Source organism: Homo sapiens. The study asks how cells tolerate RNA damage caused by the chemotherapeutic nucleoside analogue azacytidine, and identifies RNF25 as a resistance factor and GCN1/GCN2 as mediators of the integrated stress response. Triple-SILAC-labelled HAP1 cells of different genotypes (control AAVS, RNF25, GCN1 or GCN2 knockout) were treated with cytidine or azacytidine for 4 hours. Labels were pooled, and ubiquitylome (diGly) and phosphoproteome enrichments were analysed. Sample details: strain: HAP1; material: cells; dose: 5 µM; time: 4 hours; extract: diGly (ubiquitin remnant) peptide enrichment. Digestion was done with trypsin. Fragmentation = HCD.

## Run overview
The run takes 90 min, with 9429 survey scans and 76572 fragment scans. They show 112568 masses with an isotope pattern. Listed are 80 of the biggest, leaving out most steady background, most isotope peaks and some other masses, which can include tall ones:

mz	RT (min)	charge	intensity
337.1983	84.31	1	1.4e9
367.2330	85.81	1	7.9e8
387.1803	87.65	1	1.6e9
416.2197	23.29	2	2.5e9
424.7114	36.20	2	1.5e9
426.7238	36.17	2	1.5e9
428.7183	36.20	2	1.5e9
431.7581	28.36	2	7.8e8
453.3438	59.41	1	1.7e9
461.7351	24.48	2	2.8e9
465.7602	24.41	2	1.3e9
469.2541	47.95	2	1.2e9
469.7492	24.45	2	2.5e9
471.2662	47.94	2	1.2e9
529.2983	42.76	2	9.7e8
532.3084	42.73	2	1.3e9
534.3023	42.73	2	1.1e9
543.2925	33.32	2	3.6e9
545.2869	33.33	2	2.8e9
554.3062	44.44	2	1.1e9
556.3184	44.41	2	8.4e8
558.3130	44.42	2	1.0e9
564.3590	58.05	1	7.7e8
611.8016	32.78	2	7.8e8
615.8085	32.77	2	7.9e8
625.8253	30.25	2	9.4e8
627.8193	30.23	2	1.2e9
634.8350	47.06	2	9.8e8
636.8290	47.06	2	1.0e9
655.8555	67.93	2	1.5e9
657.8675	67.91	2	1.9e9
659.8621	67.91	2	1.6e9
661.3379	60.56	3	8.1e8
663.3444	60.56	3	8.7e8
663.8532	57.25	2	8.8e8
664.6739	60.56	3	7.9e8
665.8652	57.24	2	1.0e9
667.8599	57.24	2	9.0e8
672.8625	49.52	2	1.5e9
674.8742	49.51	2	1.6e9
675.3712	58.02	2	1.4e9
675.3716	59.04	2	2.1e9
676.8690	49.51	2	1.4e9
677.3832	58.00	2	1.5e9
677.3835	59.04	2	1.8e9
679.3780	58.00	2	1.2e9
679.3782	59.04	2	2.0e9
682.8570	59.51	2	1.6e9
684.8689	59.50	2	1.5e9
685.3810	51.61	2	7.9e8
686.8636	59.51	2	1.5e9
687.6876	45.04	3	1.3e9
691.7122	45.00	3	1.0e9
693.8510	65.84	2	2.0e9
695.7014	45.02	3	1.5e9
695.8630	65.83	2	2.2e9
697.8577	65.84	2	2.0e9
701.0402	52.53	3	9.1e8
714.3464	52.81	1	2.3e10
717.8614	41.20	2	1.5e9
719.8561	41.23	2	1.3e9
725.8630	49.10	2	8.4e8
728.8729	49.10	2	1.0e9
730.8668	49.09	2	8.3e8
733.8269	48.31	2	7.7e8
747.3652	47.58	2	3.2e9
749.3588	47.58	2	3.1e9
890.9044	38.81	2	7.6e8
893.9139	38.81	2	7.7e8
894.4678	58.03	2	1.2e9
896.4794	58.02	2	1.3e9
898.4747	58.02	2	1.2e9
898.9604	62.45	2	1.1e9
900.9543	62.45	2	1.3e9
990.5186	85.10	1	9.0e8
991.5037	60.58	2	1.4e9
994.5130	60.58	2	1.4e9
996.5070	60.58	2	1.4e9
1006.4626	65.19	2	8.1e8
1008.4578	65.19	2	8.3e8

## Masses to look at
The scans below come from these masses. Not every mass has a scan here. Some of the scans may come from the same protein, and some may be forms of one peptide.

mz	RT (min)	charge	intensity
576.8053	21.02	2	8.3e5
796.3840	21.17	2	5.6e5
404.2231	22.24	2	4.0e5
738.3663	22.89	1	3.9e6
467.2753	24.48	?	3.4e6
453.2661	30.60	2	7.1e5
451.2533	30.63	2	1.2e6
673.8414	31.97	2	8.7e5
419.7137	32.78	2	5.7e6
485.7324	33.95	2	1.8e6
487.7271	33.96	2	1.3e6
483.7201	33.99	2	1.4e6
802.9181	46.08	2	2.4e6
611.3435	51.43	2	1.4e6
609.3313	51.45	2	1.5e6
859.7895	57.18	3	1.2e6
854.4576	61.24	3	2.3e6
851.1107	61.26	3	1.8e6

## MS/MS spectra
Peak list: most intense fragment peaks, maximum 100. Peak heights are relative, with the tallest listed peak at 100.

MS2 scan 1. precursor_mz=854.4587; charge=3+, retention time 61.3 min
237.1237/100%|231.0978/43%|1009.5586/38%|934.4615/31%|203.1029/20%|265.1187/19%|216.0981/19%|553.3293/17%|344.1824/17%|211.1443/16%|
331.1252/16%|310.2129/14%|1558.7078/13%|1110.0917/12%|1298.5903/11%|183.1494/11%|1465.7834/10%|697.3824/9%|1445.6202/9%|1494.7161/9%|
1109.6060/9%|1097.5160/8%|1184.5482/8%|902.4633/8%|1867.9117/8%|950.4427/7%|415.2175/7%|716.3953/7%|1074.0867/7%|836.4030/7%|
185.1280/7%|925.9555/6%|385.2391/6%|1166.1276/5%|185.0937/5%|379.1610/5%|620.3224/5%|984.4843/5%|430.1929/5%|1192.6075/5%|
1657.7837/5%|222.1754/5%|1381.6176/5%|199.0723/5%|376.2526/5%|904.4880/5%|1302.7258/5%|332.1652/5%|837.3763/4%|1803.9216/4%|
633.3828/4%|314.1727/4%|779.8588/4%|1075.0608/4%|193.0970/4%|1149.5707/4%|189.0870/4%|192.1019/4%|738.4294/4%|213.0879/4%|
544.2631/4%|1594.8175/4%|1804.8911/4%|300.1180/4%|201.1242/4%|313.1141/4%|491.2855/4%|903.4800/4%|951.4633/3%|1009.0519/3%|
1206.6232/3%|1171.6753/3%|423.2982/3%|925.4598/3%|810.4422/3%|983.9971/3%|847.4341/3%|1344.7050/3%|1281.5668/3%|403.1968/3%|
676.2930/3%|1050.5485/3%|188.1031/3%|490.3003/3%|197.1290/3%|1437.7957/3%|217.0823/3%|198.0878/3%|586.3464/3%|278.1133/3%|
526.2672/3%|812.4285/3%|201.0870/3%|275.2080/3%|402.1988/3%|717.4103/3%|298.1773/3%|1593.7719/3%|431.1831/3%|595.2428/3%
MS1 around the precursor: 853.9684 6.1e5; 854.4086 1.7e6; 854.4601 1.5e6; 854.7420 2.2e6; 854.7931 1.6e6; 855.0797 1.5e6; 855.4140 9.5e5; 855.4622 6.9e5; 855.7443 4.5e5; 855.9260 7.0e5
Fragment annotation:
y2: 222.1754
y3: 385.2391
y5: 553.3293
y6: 716.3953
y7: 847.4341
y14^2+: 812.4285
y16^2+: 904.4880
y18^2+: 1009.5586
y19^2+: 1074.0867
y20^2+: 1109.6060
b2: 231.0978
b3: 344.1824
b4: 415.2175
b5: 544.2631
b2-H2O: 213.0879
a2: 203.1029
internal ELA: 314.1727
internal TVM: 332.1652
internal PAYA: 403.1968
Possible sequences: {"TELAEPIAIR[Label:13C(6)]PTSETVMYPAYAK[Label:2H(4)]": "99%"}
From: Bifunctional glutamate/proline--tRNA ligase (EPRS1, P07814)

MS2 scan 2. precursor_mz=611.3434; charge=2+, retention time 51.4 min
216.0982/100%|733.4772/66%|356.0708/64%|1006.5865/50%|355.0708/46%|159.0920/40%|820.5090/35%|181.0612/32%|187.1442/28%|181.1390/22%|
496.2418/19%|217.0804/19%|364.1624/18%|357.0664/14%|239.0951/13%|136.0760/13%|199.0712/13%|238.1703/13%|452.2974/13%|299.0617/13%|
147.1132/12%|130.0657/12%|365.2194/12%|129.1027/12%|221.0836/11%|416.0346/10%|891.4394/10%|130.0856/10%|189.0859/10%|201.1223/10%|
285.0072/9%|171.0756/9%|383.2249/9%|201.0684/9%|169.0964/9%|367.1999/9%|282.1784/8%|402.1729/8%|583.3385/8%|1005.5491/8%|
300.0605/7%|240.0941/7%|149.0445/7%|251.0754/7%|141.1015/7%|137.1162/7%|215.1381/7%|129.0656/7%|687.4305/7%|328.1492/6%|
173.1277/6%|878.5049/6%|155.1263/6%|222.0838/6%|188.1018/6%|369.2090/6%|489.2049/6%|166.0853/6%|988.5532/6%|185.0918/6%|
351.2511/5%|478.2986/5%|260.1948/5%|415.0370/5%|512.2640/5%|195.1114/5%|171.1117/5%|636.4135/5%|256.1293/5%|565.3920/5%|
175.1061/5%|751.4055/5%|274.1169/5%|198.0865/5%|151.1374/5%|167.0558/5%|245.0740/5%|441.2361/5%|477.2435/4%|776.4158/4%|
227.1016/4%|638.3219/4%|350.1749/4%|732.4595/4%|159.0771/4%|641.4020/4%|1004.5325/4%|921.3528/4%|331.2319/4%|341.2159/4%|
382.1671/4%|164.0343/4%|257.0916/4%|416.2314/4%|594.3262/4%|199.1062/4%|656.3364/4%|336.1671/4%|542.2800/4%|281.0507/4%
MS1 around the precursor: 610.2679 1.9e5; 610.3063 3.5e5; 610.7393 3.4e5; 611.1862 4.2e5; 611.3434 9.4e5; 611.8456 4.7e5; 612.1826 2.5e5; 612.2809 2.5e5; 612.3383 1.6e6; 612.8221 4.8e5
Fragment annotation:
y1: 151.1374
y2: 238.1703
y3: 351.2511
y4: 452.2974
y5: 565.3920
y6: 636.4135
y7: 733.4772
y8: 820.5090
y9: 1006.5865
b2: 216.0982
b3: 402.1729
b4: 489.2049
b2-H2O: 198.0865
b2-NH3: 199.0712
a2: 188.1018
internal SPA: 256.1293
internal PAL: 282.1784
internal PALT: 383.2249
Imm-W: 159.0920
Possible sequences: {"SQWSPALTISK[Label:2H(4)]": "99%"}
From: Ubiquitin-conjugating enzyme E2 D2 (UBE2D2, P62837) (or a close relative)

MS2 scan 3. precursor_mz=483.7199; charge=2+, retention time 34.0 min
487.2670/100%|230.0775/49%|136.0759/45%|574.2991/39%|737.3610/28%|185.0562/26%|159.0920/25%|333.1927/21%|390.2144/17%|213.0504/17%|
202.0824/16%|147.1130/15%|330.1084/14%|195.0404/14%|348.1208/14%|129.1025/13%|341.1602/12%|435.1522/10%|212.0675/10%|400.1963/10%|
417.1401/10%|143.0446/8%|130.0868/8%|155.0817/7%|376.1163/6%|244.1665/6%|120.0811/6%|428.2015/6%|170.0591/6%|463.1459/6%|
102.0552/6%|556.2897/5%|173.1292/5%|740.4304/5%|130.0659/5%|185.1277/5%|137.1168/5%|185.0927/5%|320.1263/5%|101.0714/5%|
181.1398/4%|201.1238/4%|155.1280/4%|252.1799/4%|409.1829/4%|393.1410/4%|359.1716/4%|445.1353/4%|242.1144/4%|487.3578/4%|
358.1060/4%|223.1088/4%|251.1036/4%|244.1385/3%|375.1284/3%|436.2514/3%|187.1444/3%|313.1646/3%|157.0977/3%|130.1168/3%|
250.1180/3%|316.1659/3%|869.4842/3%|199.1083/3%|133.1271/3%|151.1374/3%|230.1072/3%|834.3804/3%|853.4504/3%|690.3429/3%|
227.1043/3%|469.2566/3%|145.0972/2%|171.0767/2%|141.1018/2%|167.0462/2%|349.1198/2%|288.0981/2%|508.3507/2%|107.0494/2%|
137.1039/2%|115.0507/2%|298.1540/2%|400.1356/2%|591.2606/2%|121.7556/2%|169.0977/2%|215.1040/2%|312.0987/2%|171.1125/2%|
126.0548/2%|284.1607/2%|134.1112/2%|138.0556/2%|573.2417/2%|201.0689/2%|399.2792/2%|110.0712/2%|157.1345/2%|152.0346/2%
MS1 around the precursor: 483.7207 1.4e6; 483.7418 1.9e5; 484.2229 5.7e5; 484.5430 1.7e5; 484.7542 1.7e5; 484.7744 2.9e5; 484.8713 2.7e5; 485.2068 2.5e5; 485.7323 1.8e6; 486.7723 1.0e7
Fragment annotation:
y1: 147.1130
y2: 333.1927
y3: 390.2144
y4: 487.2670
y4^2+: 244.1385
y5: 574.2991
y6: 737.3610
b2: 230.0775
b3: 393.1410
y1-H2O: 129.1025
y1-NH3: 130.0868
y2-NH3: 316.1659
y4-H2O: 469.2566
y5-H2O: 556.2897
y7-NH3: 834.3804
b2-H2O: 212.0675
b2-NH3: 213.0504
b3-H2O: 375.1284
b3-NH3: 376.1163
b4-NH3: 463.1459
a2: 202.0824
internal PG: 155.0817
internal SP-CO: 157.0977
internal SP: 185.0927
internal YS-CO: 223.1088
internal SPG: 242.1144
internal YS: 251.1036
internal PGW: 341.1602
Imm-Y: 136.0759
Imm-W: 159.0920
Possible sequences: {"DNYSPGWK": "99%"}
From: Bifunctional glutamate/proline--tRNA ligase (EPRS1, P07814)

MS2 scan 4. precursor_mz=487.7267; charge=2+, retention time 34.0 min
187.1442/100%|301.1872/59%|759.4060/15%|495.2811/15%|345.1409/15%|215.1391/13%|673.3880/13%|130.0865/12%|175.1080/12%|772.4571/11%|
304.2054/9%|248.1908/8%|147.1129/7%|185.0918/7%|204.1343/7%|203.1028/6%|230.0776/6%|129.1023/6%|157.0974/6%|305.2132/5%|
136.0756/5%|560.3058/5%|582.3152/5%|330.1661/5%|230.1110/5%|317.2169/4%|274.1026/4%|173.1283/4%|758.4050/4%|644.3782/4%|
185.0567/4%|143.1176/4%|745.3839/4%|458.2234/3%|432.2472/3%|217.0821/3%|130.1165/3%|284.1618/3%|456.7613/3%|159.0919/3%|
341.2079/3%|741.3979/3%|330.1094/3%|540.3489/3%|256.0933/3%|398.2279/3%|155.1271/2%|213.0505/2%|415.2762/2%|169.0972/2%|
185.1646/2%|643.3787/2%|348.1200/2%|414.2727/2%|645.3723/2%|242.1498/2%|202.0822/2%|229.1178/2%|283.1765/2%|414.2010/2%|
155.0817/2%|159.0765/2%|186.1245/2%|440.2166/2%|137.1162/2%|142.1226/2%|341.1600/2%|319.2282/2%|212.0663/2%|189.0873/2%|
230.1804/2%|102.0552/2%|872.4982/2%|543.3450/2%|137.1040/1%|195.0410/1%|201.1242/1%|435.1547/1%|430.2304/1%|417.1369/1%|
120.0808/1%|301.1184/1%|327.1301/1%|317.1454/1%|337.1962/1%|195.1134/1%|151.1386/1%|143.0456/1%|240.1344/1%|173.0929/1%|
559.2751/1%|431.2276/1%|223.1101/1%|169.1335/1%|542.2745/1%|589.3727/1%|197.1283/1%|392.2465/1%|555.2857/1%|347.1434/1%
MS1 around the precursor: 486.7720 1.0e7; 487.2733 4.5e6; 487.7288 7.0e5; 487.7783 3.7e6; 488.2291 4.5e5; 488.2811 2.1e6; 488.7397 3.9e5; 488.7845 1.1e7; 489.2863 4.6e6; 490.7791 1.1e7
Relative to scan 3, the neutral mass is about 8.01 Da heavier. Shared peaks include that scan's b2. Shifted by that mass: that scan's y1 to 155.1271, y2 to 341.2079, y3 to 398.2279, y4 to 495.2811, y5 to 582.3152.
Fragment annotation:
y1: 155.1271
y2: 341.2079
y3: 398.2279
y4: 495.2811
y5: 582.3152
y6: 745.3839
b2: 230.0776
y1-H2O: 137.1162
b2-H2O: 212.0663
b2-NH3: 213.0505
a2: 202.0822
Imm-Y: 136.0756
Imm-W: 159.0919
Possible sequences: {"DNYSPGWK[Label:13C(6)15N(2)]": "90%"}
From: Bifunctional glutamate/proline--tRNA ligase (EPRS1, P07814)

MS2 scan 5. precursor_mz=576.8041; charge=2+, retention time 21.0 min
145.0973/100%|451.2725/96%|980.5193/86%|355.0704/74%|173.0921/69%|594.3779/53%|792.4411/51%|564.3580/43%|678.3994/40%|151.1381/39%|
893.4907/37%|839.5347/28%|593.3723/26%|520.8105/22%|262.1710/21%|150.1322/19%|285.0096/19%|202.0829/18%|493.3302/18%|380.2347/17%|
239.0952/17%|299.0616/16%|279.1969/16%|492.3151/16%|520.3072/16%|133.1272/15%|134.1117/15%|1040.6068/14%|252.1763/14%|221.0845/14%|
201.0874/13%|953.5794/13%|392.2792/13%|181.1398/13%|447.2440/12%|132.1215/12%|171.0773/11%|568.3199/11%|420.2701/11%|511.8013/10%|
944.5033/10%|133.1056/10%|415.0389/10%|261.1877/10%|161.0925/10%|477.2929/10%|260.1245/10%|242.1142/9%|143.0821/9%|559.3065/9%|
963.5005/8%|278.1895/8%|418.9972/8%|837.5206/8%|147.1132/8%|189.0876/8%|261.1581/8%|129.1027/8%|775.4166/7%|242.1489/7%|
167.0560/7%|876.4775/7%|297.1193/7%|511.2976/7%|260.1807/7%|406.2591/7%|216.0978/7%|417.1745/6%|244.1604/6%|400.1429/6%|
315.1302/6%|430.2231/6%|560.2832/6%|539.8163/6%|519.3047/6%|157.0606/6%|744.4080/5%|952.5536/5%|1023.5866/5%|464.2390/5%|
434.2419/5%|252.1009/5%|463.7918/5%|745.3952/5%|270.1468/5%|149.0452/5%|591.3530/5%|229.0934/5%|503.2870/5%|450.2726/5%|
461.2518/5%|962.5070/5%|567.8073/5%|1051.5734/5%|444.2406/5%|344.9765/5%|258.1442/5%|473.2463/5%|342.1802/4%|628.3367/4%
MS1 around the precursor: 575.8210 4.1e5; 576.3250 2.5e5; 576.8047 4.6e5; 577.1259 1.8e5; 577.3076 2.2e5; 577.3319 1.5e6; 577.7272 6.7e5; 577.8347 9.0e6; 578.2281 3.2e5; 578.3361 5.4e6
Fragment annotation:
y1: 181.1398
y2: 252.1763
y3: 380.2347
y4: 451.2725
y5: 564.3580
y6: 678.3994
y7: 792.4411
y8: 893.4907
y8^2+: 447.2440
y9: 980.5193
b2: 173.0921
b3: 260.1245
y4-NH3: 434.2419
y7-NH3: 775.4166
y9-H2O: 962.5070
y9-NH3: 963.5005
b3-H2O: 242.1142
a2: 145.0973
prec-H2O^2+: 567.8073
internal ST-CO: 161.0925
internal ST-H2O: 171.0773
internal ST: 189.0876
internal TN: 216.0978
internal NN: 229.0934
internal NNI: 342.1802
internal STNN: 417.1745
Possible sequences: {"TASTNNIAQAR[Label:13C(6)]": "99%"}
From: Guanine nucleotide-binding protein G(I)/G(S)/G(O) subunit gamma-12 (GNG12, Q9UBI6)

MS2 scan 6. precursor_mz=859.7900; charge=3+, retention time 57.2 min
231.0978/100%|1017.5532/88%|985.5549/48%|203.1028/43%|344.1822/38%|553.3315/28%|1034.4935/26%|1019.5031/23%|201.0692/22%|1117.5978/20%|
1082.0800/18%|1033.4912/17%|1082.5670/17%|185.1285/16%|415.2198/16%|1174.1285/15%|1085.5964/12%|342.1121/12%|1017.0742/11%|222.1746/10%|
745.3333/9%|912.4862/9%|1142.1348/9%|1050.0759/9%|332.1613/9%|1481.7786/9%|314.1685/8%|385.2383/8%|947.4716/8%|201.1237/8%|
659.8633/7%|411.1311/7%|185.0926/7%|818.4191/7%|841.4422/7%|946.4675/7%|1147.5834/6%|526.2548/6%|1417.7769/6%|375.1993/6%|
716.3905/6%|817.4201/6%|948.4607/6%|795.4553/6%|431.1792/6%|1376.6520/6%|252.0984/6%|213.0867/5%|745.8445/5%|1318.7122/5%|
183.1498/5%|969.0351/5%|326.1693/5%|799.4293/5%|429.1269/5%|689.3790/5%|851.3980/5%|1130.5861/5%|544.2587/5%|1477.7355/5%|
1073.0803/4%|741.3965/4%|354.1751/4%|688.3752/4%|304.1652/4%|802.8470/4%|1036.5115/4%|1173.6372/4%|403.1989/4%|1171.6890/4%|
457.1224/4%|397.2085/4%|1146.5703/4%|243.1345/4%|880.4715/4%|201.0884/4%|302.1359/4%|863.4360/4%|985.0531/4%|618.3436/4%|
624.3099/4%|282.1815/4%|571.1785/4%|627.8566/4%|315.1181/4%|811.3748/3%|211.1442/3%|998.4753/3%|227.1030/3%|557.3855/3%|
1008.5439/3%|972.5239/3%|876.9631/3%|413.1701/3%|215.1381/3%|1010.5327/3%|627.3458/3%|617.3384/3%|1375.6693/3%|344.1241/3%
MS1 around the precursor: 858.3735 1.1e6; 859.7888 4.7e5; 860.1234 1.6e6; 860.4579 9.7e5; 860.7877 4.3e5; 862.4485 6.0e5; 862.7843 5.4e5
Against scan 1, this peptide measures about 15.99 Da heavier. The peaks in common include scan 1's b2, b3, b4, b5, y2, y3, y5 and y6. Shifted by that mass, divided by the ion's charge: scan 1's y7 to 863.4360, y16^2+ to 912.4862, y18^2+ to 1017.5532, y19^2+ to 1082.0800, y20^2+ to 1117.5978.
Fragment annotation:
y2: 222.1746
y3: 385.2383
y5: 553.3315
y6: 716.3905
y7: 863.4360
y13: 1477.7355
y15^2+: 876.9631
y16^2+: 912.4862
y17^2+: 969.0351
y18^2+: 1017.5532
y19^2+: 1082.0800
y20^2+: 1117.5978
y21^2+: 1174.1285
b2: 231.0978
b3: 344.1822
b4: 415.2198
b5: 544.2587
y18-CH4SO^2+: 985.5549
y18-H2O^2+: 1008.5439
y19-CH4SO^2+: 1050.0759
y19-H2O^2+: 1073.0803
y20-CH4SO^2+: 1085.5964
y21-CH4SO^2+: 1142.1348
b2-H2O: 213.0867
b3-H2O: 326.1693
b4-H2O: 397.2085
b5-H2O: 526.2548
b15-H2O^2+: 799.4293
a2: 203.1028
internal PI-CO: 183.1498
internal LA: 185.1285
internal AE: 201.0884
internal TV: 201.1237
internal PI: 211.1442
internal EL-CO: 215.1381
internal EP: 227.1030
internal EL: 243.1345
internal PIA: 282.1815
internal YPA: 332.1613
internal PAYA: 403.1989
internal PIAIR[Label:13C(6)]: 557.3855
Possible sequences: {"TELAEPIAIR[Label:13C(6)]PTSETVM[Oxidation]YPAYAK[Label:2H(4)]": "99%"}
From: Bifunctional glutamate/proline--tRNA ligase (EPRS1, P07814)

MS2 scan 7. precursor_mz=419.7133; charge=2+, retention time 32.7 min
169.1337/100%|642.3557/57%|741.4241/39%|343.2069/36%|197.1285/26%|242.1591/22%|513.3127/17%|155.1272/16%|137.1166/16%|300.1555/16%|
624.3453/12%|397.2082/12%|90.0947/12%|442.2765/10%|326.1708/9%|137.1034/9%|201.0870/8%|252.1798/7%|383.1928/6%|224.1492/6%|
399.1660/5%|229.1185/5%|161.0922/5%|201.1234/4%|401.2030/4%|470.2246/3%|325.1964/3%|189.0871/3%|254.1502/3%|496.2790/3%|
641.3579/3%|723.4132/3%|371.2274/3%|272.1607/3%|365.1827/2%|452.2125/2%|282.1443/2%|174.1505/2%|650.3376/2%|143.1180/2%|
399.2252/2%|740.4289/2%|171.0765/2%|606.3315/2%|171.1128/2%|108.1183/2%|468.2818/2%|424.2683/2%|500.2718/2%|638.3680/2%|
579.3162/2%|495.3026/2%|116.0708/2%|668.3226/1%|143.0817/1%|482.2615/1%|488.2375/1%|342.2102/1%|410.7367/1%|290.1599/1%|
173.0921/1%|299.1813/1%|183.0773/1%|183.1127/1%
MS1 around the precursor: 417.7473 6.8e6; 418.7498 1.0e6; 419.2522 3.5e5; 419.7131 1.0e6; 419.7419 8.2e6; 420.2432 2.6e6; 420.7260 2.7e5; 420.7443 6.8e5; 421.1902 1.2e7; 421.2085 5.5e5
Fragment annotation: no ion series assigned
Possible sequences: not identified

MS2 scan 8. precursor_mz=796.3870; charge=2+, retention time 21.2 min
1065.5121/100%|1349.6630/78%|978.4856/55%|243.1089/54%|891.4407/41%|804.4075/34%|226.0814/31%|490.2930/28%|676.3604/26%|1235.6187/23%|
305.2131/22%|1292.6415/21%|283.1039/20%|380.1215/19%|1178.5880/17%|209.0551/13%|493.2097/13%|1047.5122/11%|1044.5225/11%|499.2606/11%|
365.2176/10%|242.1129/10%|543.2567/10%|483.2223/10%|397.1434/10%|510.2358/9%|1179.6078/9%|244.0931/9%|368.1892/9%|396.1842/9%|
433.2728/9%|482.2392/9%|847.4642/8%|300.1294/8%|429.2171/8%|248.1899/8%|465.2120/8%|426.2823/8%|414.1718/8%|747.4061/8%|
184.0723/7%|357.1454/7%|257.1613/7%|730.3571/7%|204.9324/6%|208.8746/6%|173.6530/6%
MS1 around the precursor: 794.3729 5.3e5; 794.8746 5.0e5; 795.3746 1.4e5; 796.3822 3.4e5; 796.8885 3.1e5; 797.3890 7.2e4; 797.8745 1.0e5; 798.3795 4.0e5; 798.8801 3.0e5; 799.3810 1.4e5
Fragment annotation:
y2: 248.1899
y3: 305.2131
y4: 433.2728
y5: 490.2930
y7: 676.3604
y8: 747.4061
y9: 804.4075
y10: 891.4407
y11: 978.4856
y12: 1065.5121
y13: 1178.5880
y14: 1235.6187
y15: 1292.6415
y16: 1349.6630
b2: 243.1089
b3: 300.1294
b4: 357.1454
b5: 414.1718
y8-NH3: 730.3571
y12-H2O: 1047.5122
b2-NH3: 226.0814
b3-NH3: 283.1039
b5-NH3: 397.1434
b6-NH3: 510.2358
internal GEG: 244.0931
Possible sequences: {"NQGGGLSSSGAGEGQGPK[Label:2H(4)]": "99%"}
From: Bifunctional glutamate/proline--tRNA ligase (EPRS1, P07814)

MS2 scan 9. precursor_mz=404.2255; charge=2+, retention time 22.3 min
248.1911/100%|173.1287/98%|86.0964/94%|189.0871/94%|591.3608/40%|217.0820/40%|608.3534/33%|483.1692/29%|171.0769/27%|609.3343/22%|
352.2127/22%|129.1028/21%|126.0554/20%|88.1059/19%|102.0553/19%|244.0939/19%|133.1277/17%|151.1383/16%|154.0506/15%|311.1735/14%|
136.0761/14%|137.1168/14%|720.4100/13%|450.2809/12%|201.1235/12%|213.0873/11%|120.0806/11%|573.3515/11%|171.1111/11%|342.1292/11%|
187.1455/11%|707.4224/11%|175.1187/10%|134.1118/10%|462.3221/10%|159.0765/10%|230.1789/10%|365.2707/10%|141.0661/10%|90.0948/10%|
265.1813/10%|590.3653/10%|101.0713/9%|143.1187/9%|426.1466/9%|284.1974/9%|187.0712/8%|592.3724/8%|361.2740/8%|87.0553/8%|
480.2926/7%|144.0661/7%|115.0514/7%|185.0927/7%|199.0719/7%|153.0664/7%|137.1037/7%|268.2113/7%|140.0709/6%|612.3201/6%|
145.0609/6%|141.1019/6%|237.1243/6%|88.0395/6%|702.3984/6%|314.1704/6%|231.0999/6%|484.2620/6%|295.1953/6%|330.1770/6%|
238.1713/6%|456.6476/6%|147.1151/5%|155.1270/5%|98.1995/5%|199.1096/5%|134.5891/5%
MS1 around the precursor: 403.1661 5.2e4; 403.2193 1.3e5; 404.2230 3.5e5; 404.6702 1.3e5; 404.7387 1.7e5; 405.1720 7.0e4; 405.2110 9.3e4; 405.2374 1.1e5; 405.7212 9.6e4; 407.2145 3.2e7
Fragment annotation:
y1: 151.1383
y2: 248.1911
y3: 361.2740
y4: 462.3221
y5: 591.3608
y6: 720.4100
b2: 217.0820
y1-H2O: 133.1277
y1-NH3: 134.1118
y2-H2O: 230.1789
y5-H2O: 573.3515
y6-H2O: 702.3984
b2-H2O: 199.0719
a2: 189.0871
Imm-L/I: 86.0964
Imm-E: 102.0553
Possible sequences: {"SEETLPK[Label:2H(4)]": "99%"}
From: Histone-lysine N-methyltransferase EHMT2 (EHMT2, Q96KQ7)

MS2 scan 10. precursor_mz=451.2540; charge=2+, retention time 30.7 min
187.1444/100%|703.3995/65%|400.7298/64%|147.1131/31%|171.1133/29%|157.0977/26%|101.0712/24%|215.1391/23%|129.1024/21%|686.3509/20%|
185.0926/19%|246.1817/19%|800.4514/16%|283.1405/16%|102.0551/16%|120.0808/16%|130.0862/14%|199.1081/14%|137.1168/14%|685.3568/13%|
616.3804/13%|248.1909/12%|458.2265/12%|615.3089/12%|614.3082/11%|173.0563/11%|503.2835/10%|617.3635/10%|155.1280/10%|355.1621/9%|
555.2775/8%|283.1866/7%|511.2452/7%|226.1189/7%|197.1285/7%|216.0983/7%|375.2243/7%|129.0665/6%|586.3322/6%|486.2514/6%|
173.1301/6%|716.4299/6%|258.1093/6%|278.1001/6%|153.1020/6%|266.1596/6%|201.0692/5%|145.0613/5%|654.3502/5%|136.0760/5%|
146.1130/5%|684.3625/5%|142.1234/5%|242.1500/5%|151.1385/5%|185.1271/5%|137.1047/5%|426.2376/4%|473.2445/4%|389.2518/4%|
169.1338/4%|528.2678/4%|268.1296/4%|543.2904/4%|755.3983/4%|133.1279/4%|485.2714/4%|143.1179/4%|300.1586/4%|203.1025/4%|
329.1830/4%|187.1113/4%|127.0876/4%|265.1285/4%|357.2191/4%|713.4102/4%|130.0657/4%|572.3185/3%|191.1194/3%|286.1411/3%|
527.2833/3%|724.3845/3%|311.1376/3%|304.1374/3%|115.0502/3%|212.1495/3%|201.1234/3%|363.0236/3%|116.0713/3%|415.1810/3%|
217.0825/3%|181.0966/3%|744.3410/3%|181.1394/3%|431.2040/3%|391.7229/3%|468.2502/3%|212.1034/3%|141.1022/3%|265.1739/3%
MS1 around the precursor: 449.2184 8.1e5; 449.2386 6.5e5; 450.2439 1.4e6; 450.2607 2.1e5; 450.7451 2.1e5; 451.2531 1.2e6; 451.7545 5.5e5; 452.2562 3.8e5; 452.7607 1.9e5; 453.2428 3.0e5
Fragment annotation:
y1: 147.1131
y2: 246.1817
y3: 375.2243
y4: 503.2835
y6: 703.3995
y7: 800.4514
y7^2+: 400.7298
b2: 199.1081
b3: 286.1411
b5: 527.2833
b7: 755.3983
y1-H2O: 129.1024
y1-NH3: 130.0862
y4-H2O: 485.2714
y4-NH3: 486.2514
y7-H2O^2+: 391.7229
b2-H2O: 181.0966
b3-H2O: 268.1296
a2: 171.1133
internal SLQ: 329.1830
internal PSLQ: 426.2376
internal SLQE: 458.2265
internal PSLQE: 555.2775
internal PSLQEV: 654.3502
Imm-Q: 101.0712
Imm-E: 102.0551
Possible sequences: {"TPSLQEVK": "99%"}
From: Tastin (TROAP, Q12815)

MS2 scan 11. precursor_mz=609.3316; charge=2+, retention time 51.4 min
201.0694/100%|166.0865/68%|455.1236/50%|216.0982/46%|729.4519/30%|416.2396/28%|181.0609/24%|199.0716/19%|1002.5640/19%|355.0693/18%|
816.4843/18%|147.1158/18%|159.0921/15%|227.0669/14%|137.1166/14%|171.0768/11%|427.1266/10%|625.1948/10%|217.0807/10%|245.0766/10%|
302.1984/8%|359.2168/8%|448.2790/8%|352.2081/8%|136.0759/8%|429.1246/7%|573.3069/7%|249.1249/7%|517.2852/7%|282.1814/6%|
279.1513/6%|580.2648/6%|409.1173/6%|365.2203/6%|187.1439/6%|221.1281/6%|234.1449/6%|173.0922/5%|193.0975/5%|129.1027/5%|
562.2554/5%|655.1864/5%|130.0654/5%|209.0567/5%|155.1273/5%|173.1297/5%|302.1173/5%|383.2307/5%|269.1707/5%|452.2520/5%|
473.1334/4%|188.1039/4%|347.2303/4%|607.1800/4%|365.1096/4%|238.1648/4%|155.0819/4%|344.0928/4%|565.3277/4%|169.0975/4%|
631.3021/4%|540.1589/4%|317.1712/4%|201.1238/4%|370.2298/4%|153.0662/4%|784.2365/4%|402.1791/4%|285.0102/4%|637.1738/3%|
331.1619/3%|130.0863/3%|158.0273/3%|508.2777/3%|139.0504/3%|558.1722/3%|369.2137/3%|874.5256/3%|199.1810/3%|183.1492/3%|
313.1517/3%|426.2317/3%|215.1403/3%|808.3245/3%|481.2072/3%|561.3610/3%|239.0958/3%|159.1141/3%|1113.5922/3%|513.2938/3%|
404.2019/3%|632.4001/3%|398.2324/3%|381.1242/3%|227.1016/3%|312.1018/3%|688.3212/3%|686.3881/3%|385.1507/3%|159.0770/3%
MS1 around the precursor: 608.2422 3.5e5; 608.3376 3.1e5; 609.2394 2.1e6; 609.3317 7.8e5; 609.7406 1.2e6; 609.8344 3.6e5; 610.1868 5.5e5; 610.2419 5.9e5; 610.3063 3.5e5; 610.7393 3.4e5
Compared with scan 2, the neutral mass is about 4.02 Da lighter. The peaks in common include scan 2's b2 and b3. Shifted by that mass: that scan's y2 to 234.1449, y3 to 347.2303, y4 to 448.2790, y5 to 561.3610, y6 to 632.4001.
Fragment annotation:
y2: 234.1449
y3: 347.2303
y4: 448.2790
y5: 561.3610
y6: 632.4001
y7: 729.4519
y8: 816.4843
y9: 1002.5640
b2: 216.0982
b3: 402.1791
y1-H2O: 129.1027
y1-NH3: 130.0863
y10-NH3: 1113.5922
b2-NH3: 199.0716
b3-NH3: 385.1507
a2: 188.1039
internal PAL: 282.1814
internal SPAL: 369.2137
internal PALT: 383.2307
Imm-W: 159.0921
Possible sequences: {"SQWSPALTISK": "99%"}
From: Ubiquitin-conjugating enzyme E2 D2 (UBE2D2, P62837) (or a close relative)

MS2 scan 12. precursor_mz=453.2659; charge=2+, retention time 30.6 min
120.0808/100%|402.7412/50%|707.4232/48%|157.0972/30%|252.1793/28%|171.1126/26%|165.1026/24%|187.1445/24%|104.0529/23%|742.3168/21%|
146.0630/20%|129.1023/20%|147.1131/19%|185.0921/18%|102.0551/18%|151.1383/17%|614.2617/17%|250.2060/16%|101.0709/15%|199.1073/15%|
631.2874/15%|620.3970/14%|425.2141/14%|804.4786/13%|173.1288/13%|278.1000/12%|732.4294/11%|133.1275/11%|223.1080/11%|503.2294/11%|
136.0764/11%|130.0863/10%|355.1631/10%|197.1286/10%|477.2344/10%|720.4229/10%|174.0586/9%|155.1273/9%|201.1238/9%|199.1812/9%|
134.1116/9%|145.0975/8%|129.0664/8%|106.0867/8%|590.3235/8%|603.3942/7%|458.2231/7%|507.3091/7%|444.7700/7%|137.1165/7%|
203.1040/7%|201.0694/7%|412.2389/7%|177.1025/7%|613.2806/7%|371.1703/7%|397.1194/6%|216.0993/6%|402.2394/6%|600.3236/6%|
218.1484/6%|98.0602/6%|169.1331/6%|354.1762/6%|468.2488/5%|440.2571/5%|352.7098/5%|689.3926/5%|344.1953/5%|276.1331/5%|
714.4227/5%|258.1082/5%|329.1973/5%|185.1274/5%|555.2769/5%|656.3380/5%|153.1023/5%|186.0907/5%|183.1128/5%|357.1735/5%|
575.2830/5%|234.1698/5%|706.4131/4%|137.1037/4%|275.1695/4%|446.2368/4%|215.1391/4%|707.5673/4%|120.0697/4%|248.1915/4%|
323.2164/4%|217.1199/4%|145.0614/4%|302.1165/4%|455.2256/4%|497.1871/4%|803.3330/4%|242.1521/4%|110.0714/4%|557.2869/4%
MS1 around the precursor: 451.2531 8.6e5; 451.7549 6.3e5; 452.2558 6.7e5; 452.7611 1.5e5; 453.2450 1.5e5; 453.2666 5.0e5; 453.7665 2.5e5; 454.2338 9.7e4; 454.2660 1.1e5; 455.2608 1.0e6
Compared with scan 10, the neutral mass is about 4.02 Da heavier. The peaks in common include scan 10's b2. Moved by the same mass: that scan's y1 to 151.1383, y2 to 250.2060, y4 to 507.3091, y6 to 707.4232, y7 to 804.4786.
Fragment annotation:
y1: 151.1383
y2: 250.2060
y4: 507.3091
y5: 620.3970
y6: 707.4232
y7: 804.4786
y7^2+: 402.7412
b2: 199.1073
b6: 656.3380
y1-H2O: 133.1275
y1-NH3: 134.1116
a2: 171.1126
Imm-Q: 101.0709
Imm-E: 102.0551
Possible sequences: {"TPSLQEVK[Label:2H(4)]": "99%"}
From: Tastin (TROAP, Q12815)

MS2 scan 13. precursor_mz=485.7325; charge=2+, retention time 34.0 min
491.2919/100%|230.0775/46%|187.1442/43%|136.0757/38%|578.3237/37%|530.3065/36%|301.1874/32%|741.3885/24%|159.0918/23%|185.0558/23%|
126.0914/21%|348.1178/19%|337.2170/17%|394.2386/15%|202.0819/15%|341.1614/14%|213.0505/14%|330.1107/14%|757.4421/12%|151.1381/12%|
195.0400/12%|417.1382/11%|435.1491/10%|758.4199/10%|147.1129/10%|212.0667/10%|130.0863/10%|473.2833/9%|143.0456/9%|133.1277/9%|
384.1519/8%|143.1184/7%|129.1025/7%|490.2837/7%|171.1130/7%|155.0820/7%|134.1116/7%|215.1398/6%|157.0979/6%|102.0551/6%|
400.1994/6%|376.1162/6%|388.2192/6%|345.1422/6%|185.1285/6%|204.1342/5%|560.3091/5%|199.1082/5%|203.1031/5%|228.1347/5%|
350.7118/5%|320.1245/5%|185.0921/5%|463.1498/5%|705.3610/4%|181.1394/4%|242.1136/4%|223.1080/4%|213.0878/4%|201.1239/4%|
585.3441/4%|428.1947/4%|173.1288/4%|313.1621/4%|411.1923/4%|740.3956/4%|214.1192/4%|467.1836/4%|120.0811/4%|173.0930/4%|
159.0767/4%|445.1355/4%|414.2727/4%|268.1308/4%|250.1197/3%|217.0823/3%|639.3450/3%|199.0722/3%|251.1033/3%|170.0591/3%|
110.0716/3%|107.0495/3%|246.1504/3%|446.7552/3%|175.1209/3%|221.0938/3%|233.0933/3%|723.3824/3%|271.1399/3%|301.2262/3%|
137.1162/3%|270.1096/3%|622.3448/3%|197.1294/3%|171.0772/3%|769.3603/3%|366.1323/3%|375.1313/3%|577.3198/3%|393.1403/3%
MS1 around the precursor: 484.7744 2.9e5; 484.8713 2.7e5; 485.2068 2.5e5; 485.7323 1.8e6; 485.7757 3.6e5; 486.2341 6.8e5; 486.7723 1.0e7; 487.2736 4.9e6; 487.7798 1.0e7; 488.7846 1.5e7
Against scan 3, this peptide measures about 4.03 Da heavier. The peaks in common include that scan's b2 and b3. Shifted by that mass, divided by the ion's charge: that scan's y1 to 151.1381, y2 to 337.2170, y3 to 394.2386, y4 to 491.2919, y4^2+ to 246.1504.
Fragment annotation:
y1: 151.1381
y2: 337.2170
y3: 394.2386
y4: 491.2919
y4^2+: 246.1504
y5: 578.3237
y6: 741.3885
b2: 230.0775
b3: 393.1403
y1-H2O: 133.1277
y1-NH3: 134.1116
y4-H2O: 473.2833
y5-H2O: 560.3091
y6-H2O: 723.3824
b2-H2O: 212.0667
b2-NH3: 213.0505
b3-H2O: 375.1313
b3-NH3: 376.1162
b4-NH3: 463.1498
a2: 202.0819
internal PG: 155.0820
internal SP-CO: 157.0979
internal SP: 185.0921
internal YS-CO: 223.1080
internal YS-H2O: 233.0933
internal SPG: 242.1136
internal YS: 251.1033
internal PGW: 341.1614
internal SPGW: 428.1947
Imm-Y: 136.0757
Imm-W: 159.0918
Possible sequences: {"DNYSPGWK[Label:2H(4)]": "99%"}
From: Bifunctional glutamate/proline--tRNA ligase (EPRS1, P07814)

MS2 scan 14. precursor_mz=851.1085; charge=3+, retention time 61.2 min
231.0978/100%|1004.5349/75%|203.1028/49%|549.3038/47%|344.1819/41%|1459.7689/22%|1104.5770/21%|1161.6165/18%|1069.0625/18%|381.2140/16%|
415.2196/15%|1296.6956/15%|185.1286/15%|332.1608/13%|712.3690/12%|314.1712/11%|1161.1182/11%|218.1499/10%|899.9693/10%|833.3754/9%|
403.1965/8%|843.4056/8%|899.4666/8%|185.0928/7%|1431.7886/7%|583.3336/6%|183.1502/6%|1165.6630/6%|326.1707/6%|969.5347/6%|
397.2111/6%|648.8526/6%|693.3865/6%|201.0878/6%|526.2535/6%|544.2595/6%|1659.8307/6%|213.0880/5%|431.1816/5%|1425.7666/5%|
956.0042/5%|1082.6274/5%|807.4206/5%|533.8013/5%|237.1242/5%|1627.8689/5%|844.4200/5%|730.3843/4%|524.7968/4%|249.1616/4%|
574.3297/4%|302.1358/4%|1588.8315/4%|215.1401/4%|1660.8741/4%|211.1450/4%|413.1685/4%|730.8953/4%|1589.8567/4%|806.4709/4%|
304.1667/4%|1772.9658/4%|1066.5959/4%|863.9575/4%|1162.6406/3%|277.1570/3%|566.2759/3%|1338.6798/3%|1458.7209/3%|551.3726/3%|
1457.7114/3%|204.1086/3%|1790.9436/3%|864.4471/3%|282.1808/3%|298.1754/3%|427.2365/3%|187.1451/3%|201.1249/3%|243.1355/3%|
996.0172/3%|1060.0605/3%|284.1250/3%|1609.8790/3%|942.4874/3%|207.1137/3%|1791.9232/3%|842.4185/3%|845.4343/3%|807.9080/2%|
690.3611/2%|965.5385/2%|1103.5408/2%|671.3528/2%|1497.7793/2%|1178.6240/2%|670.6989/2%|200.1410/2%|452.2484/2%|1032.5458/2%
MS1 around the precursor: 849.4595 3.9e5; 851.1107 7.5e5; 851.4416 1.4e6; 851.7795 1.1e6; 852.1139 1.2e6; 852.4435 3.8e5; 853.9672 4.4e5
Compared with scan 1, the neutral mass is about 10.05 Da lighter. The peaks in common include scan 1's b2, b3, b4 and b5. Moved by the same mass, divided by the ion's charge: that scan's y16^2+ to 899.4666, y18^2+ to 1004.5349, y19^2+ to 1069.0625, y20^2+ to 1104.5770.
Fragment annotation:
y2: 218.1499
y3: 381.2140
y4: 452.2484
y5: 549.3038
y6: 712.3690
y7: 843.4056
y8: 942.4874
y13: 1457.7114
y15^2+: 863.9575
y16^2+: 899.4666
y17^2+: 956.0042
y18^2+: 1004.5349
y19^2+: 1069.0625
y20^2+: 1104.5770
y21^2+: 1161.1182
b2: 231.0978
b3: 344.1819
b4: 415.2196
b5: 544.2595
y2-H2O: 200.1410
y2-NH3: 201.1249
y18-NH3^2+: 996.0172
y19-H2O^2+: 1060.0605
b2-H2O: 213.0880
b3-H2O: 326.1707
b4-H2O: 397.2111
b5-H2O: 526.2535
b8-H2O: 807.4206
a2: 203.1028
prec-NH3^3+: 845.4343
internal PI-CO: 183.1502
internal LA: 185.1286
internal AE: 201.0878
internal PI: 211.1450
internal EL-CO: 215.1401
internal EL: 243.1355
internal PIA: 282.1808
internal ELA: 314.1712
internal YPA: 332.1608
internal PAYA: 403.1965
a2 iso1: 204.1086
y16^2+ iso1: 899.9693
y21^2+ iso1: 1161.6165
y13 iso1: 1458.7209
Possible sequences: {"TELAEPIAIRPTSETVMYPAYAK": "99%"}
From: Bifunctional glutamate/proline--tRNA ligase (EPRS1, P07814)

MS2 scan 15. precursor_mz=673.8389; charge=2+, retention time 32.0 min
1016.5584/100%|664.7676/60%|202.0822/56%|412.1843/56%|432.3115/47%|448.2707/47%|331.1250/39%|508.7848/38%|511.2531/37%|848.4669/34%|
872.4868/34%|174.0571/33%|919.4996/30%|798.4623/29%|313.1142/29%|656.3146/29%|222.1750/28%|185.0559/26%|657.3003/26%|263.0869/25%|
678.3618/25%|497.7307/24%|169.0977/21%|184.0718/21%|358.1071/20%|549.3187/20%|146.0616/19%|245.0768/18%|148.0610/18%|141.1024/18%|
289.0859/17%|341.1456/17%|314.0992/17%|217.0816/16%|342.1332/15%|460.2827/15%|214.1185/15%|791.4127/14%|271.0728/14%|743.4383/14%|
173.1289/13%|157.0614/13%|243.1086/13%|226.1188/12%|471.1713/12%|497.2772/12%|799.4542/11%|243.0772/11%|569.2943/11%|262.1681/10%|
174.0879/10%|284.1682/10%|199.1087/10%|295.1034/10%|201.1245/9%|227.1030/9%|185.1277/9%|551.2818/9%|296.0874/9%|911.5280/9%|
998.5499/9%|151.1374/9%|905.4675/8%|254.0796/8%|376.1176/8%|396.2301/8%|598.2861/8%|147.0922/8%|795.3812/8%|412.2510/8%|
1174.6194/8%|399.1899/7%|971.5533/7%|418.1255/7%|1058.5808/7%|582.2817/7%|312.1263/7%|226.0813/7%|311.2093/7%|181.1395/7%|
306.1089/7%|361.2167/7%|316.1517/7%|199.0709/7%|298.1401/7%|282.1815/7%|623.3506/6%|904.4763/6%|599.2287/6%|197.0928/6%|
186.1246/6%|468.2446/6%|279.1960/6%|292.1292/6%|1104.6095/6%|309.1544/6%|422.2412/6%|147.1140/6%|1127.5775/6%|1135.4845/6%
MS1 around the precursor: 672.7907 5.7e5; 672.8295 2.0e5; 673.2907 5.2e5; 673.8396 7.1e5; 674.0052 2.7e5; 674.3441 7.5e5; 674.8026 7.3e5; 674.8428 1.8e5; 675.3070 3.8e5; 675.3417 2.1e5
Fragment annotation:
y1: 151.1374
y2: 222.1750
y4: 448.2707
y5: 549.3187
y6: 678.3618
y7^2+: 396.2301
y8: 848.4669
y9: 919.4996
y10: 1016.5584
y10^2+: 508.7848
b2: 202.0822
b3: 331.1250
y10-H2O: 998.5499
b2-H2O: 184.0718
b2-NH3: 185.0559
b3-H2O: 313.1142
b3-NH3: 314.0992
a2: 174.0879
internal PAG: 226.1188
internal EPA: 298.1401
internal TPEA: 399.1899
internal PAGLE: 468.2446
internal PAGLET: 569.2943
Possible sequences: {"NSEPAGLETPEAK[Label:2H(4)]": "99%"}
From: Bifunctional glutamate/proline--tRNA ligase (EPRS1, P07814)

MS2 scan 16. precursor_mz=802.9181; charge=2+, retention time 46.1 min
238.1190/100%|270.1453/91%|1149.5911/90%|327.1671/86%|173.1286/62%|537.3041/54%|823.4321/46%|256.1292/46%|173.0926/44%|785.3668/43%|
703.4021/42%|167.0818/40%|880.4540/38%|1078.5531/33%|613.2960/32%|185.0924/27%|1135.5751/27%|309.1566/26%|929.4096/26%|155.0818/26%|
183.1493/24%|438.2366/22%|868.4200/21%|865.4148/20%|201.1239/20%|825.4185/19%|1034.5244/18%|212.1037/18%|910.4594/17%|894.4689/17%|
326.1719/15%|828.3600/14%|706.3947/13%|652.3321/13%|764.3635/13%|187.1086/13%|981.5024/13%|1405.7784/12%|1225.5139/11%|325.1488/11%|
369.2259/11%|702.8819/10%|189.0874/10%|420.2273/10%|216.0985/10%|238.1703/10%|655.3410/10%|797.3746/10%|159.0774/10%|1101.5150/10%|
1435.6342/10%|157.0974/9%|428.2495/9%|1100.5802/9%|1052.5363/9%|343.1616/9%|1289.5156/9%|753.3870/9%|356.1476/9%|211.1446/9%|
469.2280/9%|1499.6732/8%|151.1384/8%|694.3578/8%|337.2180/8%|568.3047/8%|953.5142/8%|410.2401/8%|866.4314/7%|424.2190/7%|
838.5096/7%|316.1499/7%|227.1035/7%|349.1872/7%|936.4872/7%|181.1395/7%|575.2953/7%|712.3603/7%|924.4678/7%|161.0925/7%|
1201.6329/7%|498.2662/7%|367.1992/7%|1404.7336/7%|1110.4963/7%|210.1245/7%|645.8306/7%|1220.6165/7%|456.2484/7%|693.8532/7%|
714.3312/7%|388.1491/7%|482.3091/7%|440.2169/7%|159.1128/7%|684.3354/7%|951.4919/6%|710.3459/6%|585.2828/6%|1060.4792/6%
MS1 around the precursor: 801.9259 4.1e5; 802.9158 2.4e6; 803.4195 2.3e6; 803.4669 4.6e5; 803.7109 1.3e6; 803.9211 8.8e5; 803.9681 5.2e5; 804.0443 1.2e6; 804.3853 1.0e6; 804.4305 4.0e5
Fragment annotation:
y2: 173.0926
y3: 270.1453
y4: 327.1671
y6: 537.3041
y7: 652.3321
y8: 894.4689
y9: 981.5024
y10: 1052.5363
y11: 1149.5911
y11^2+: 575.2953
b2: 201.1239
b5: 456.2484
b9: 953.5142
y2-H2O: 155.0818
y4-H2O: 309.1566
y10-H2O: 1034.5244
y14-H2O^2+: 693.8532
b4-H2O: 367.1992
b5-H2O: 438.2366
b9-NH3: 936.4872
a2: 173.1286
a5: 428.2495
internal GPG: 212.1037
internal PSA-H2O: 238.1190
internal PSA: 256.1292
internal DPI: 326.1719
internal PSAPA: 424.2190
internal PASK[GG]: 498.2662
internal PASK[GG]D: 613.2960
internal PASK[GG]DP: 710.3459
y14-H2O^2+ iso1: 694.3578
Possible sequences: {"SLPSAPASK[GG]DPIGPGP": "99%"}
From: Leucine-rich repeat-containing protein 3 (LRRC3, Q9BY71)

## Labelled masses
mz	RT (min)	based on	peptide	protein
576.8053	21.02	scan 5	TASTNNIAQAR[Label:13C(6)]	GNG12
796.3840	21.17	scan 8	NQGGGLSSSGAGEGQGPK[Label:2H(4)]	EPRS1
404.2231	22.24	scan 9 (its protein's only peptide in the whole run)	SEETLPK[Label:2H(4)]	EHMT2 (rests on one peptide)
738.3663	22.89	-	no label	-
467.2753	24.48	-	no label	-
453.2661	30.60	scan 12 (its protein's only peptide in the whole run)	TPSLQEVK[Label:2H(4)]	TROAP (rests on one peptide)
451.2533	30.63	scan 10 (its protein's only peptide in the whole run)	TPSLQEVK	TROAP (rests on one peptide)
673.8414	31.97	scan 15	NSEPAGLETPEAK[Label:2H(4)]	EPRS1
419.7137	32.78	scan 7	no label	-
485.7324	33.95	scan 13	DNYSPGWK[Label:2H(4)]	EPRS1
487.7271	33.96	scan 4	DNYSPGWK[Label:13C(6)15N(2)]	EPRS1
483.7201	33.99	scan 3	DNYSPGWK	EPRS1
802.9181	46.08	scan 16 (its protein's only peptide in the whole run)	SLPSAPASK[GG]DPIGPGP	LRRC3 (rests on one peptide)
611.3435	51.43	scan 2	SQWSPALTISK[Label:2H(4)]	UBE2D2 (or a close relative)
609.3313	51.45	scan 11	SQWSPALTISK	UBE2D2 (or a close relative)
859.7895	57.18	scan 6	TELAEPIAIR[Label:13C(6)]PTSETVM[Oxidation]YPAYAK[Label:2H(4)]	EPRS1
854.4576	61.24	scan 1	TELAEPIAIR[Label:13C(6)]PTSETVMYPAYAK[Label:2H(4)]	EPRS1
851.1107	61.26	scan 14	TELAEPIAIRPTSETVMYPAYAK	EPRS1

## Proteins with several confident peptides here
- Scans 1, 3, 4, 6, 8, 13, 14 and 15: 4 peptides of Bifunctional glutamate/proline--tRNA ligase (EPRS1, P07814). These scans cover residues 890-902, 992-1009, 1110-1132 and 1347-1354 of its 1512 residues.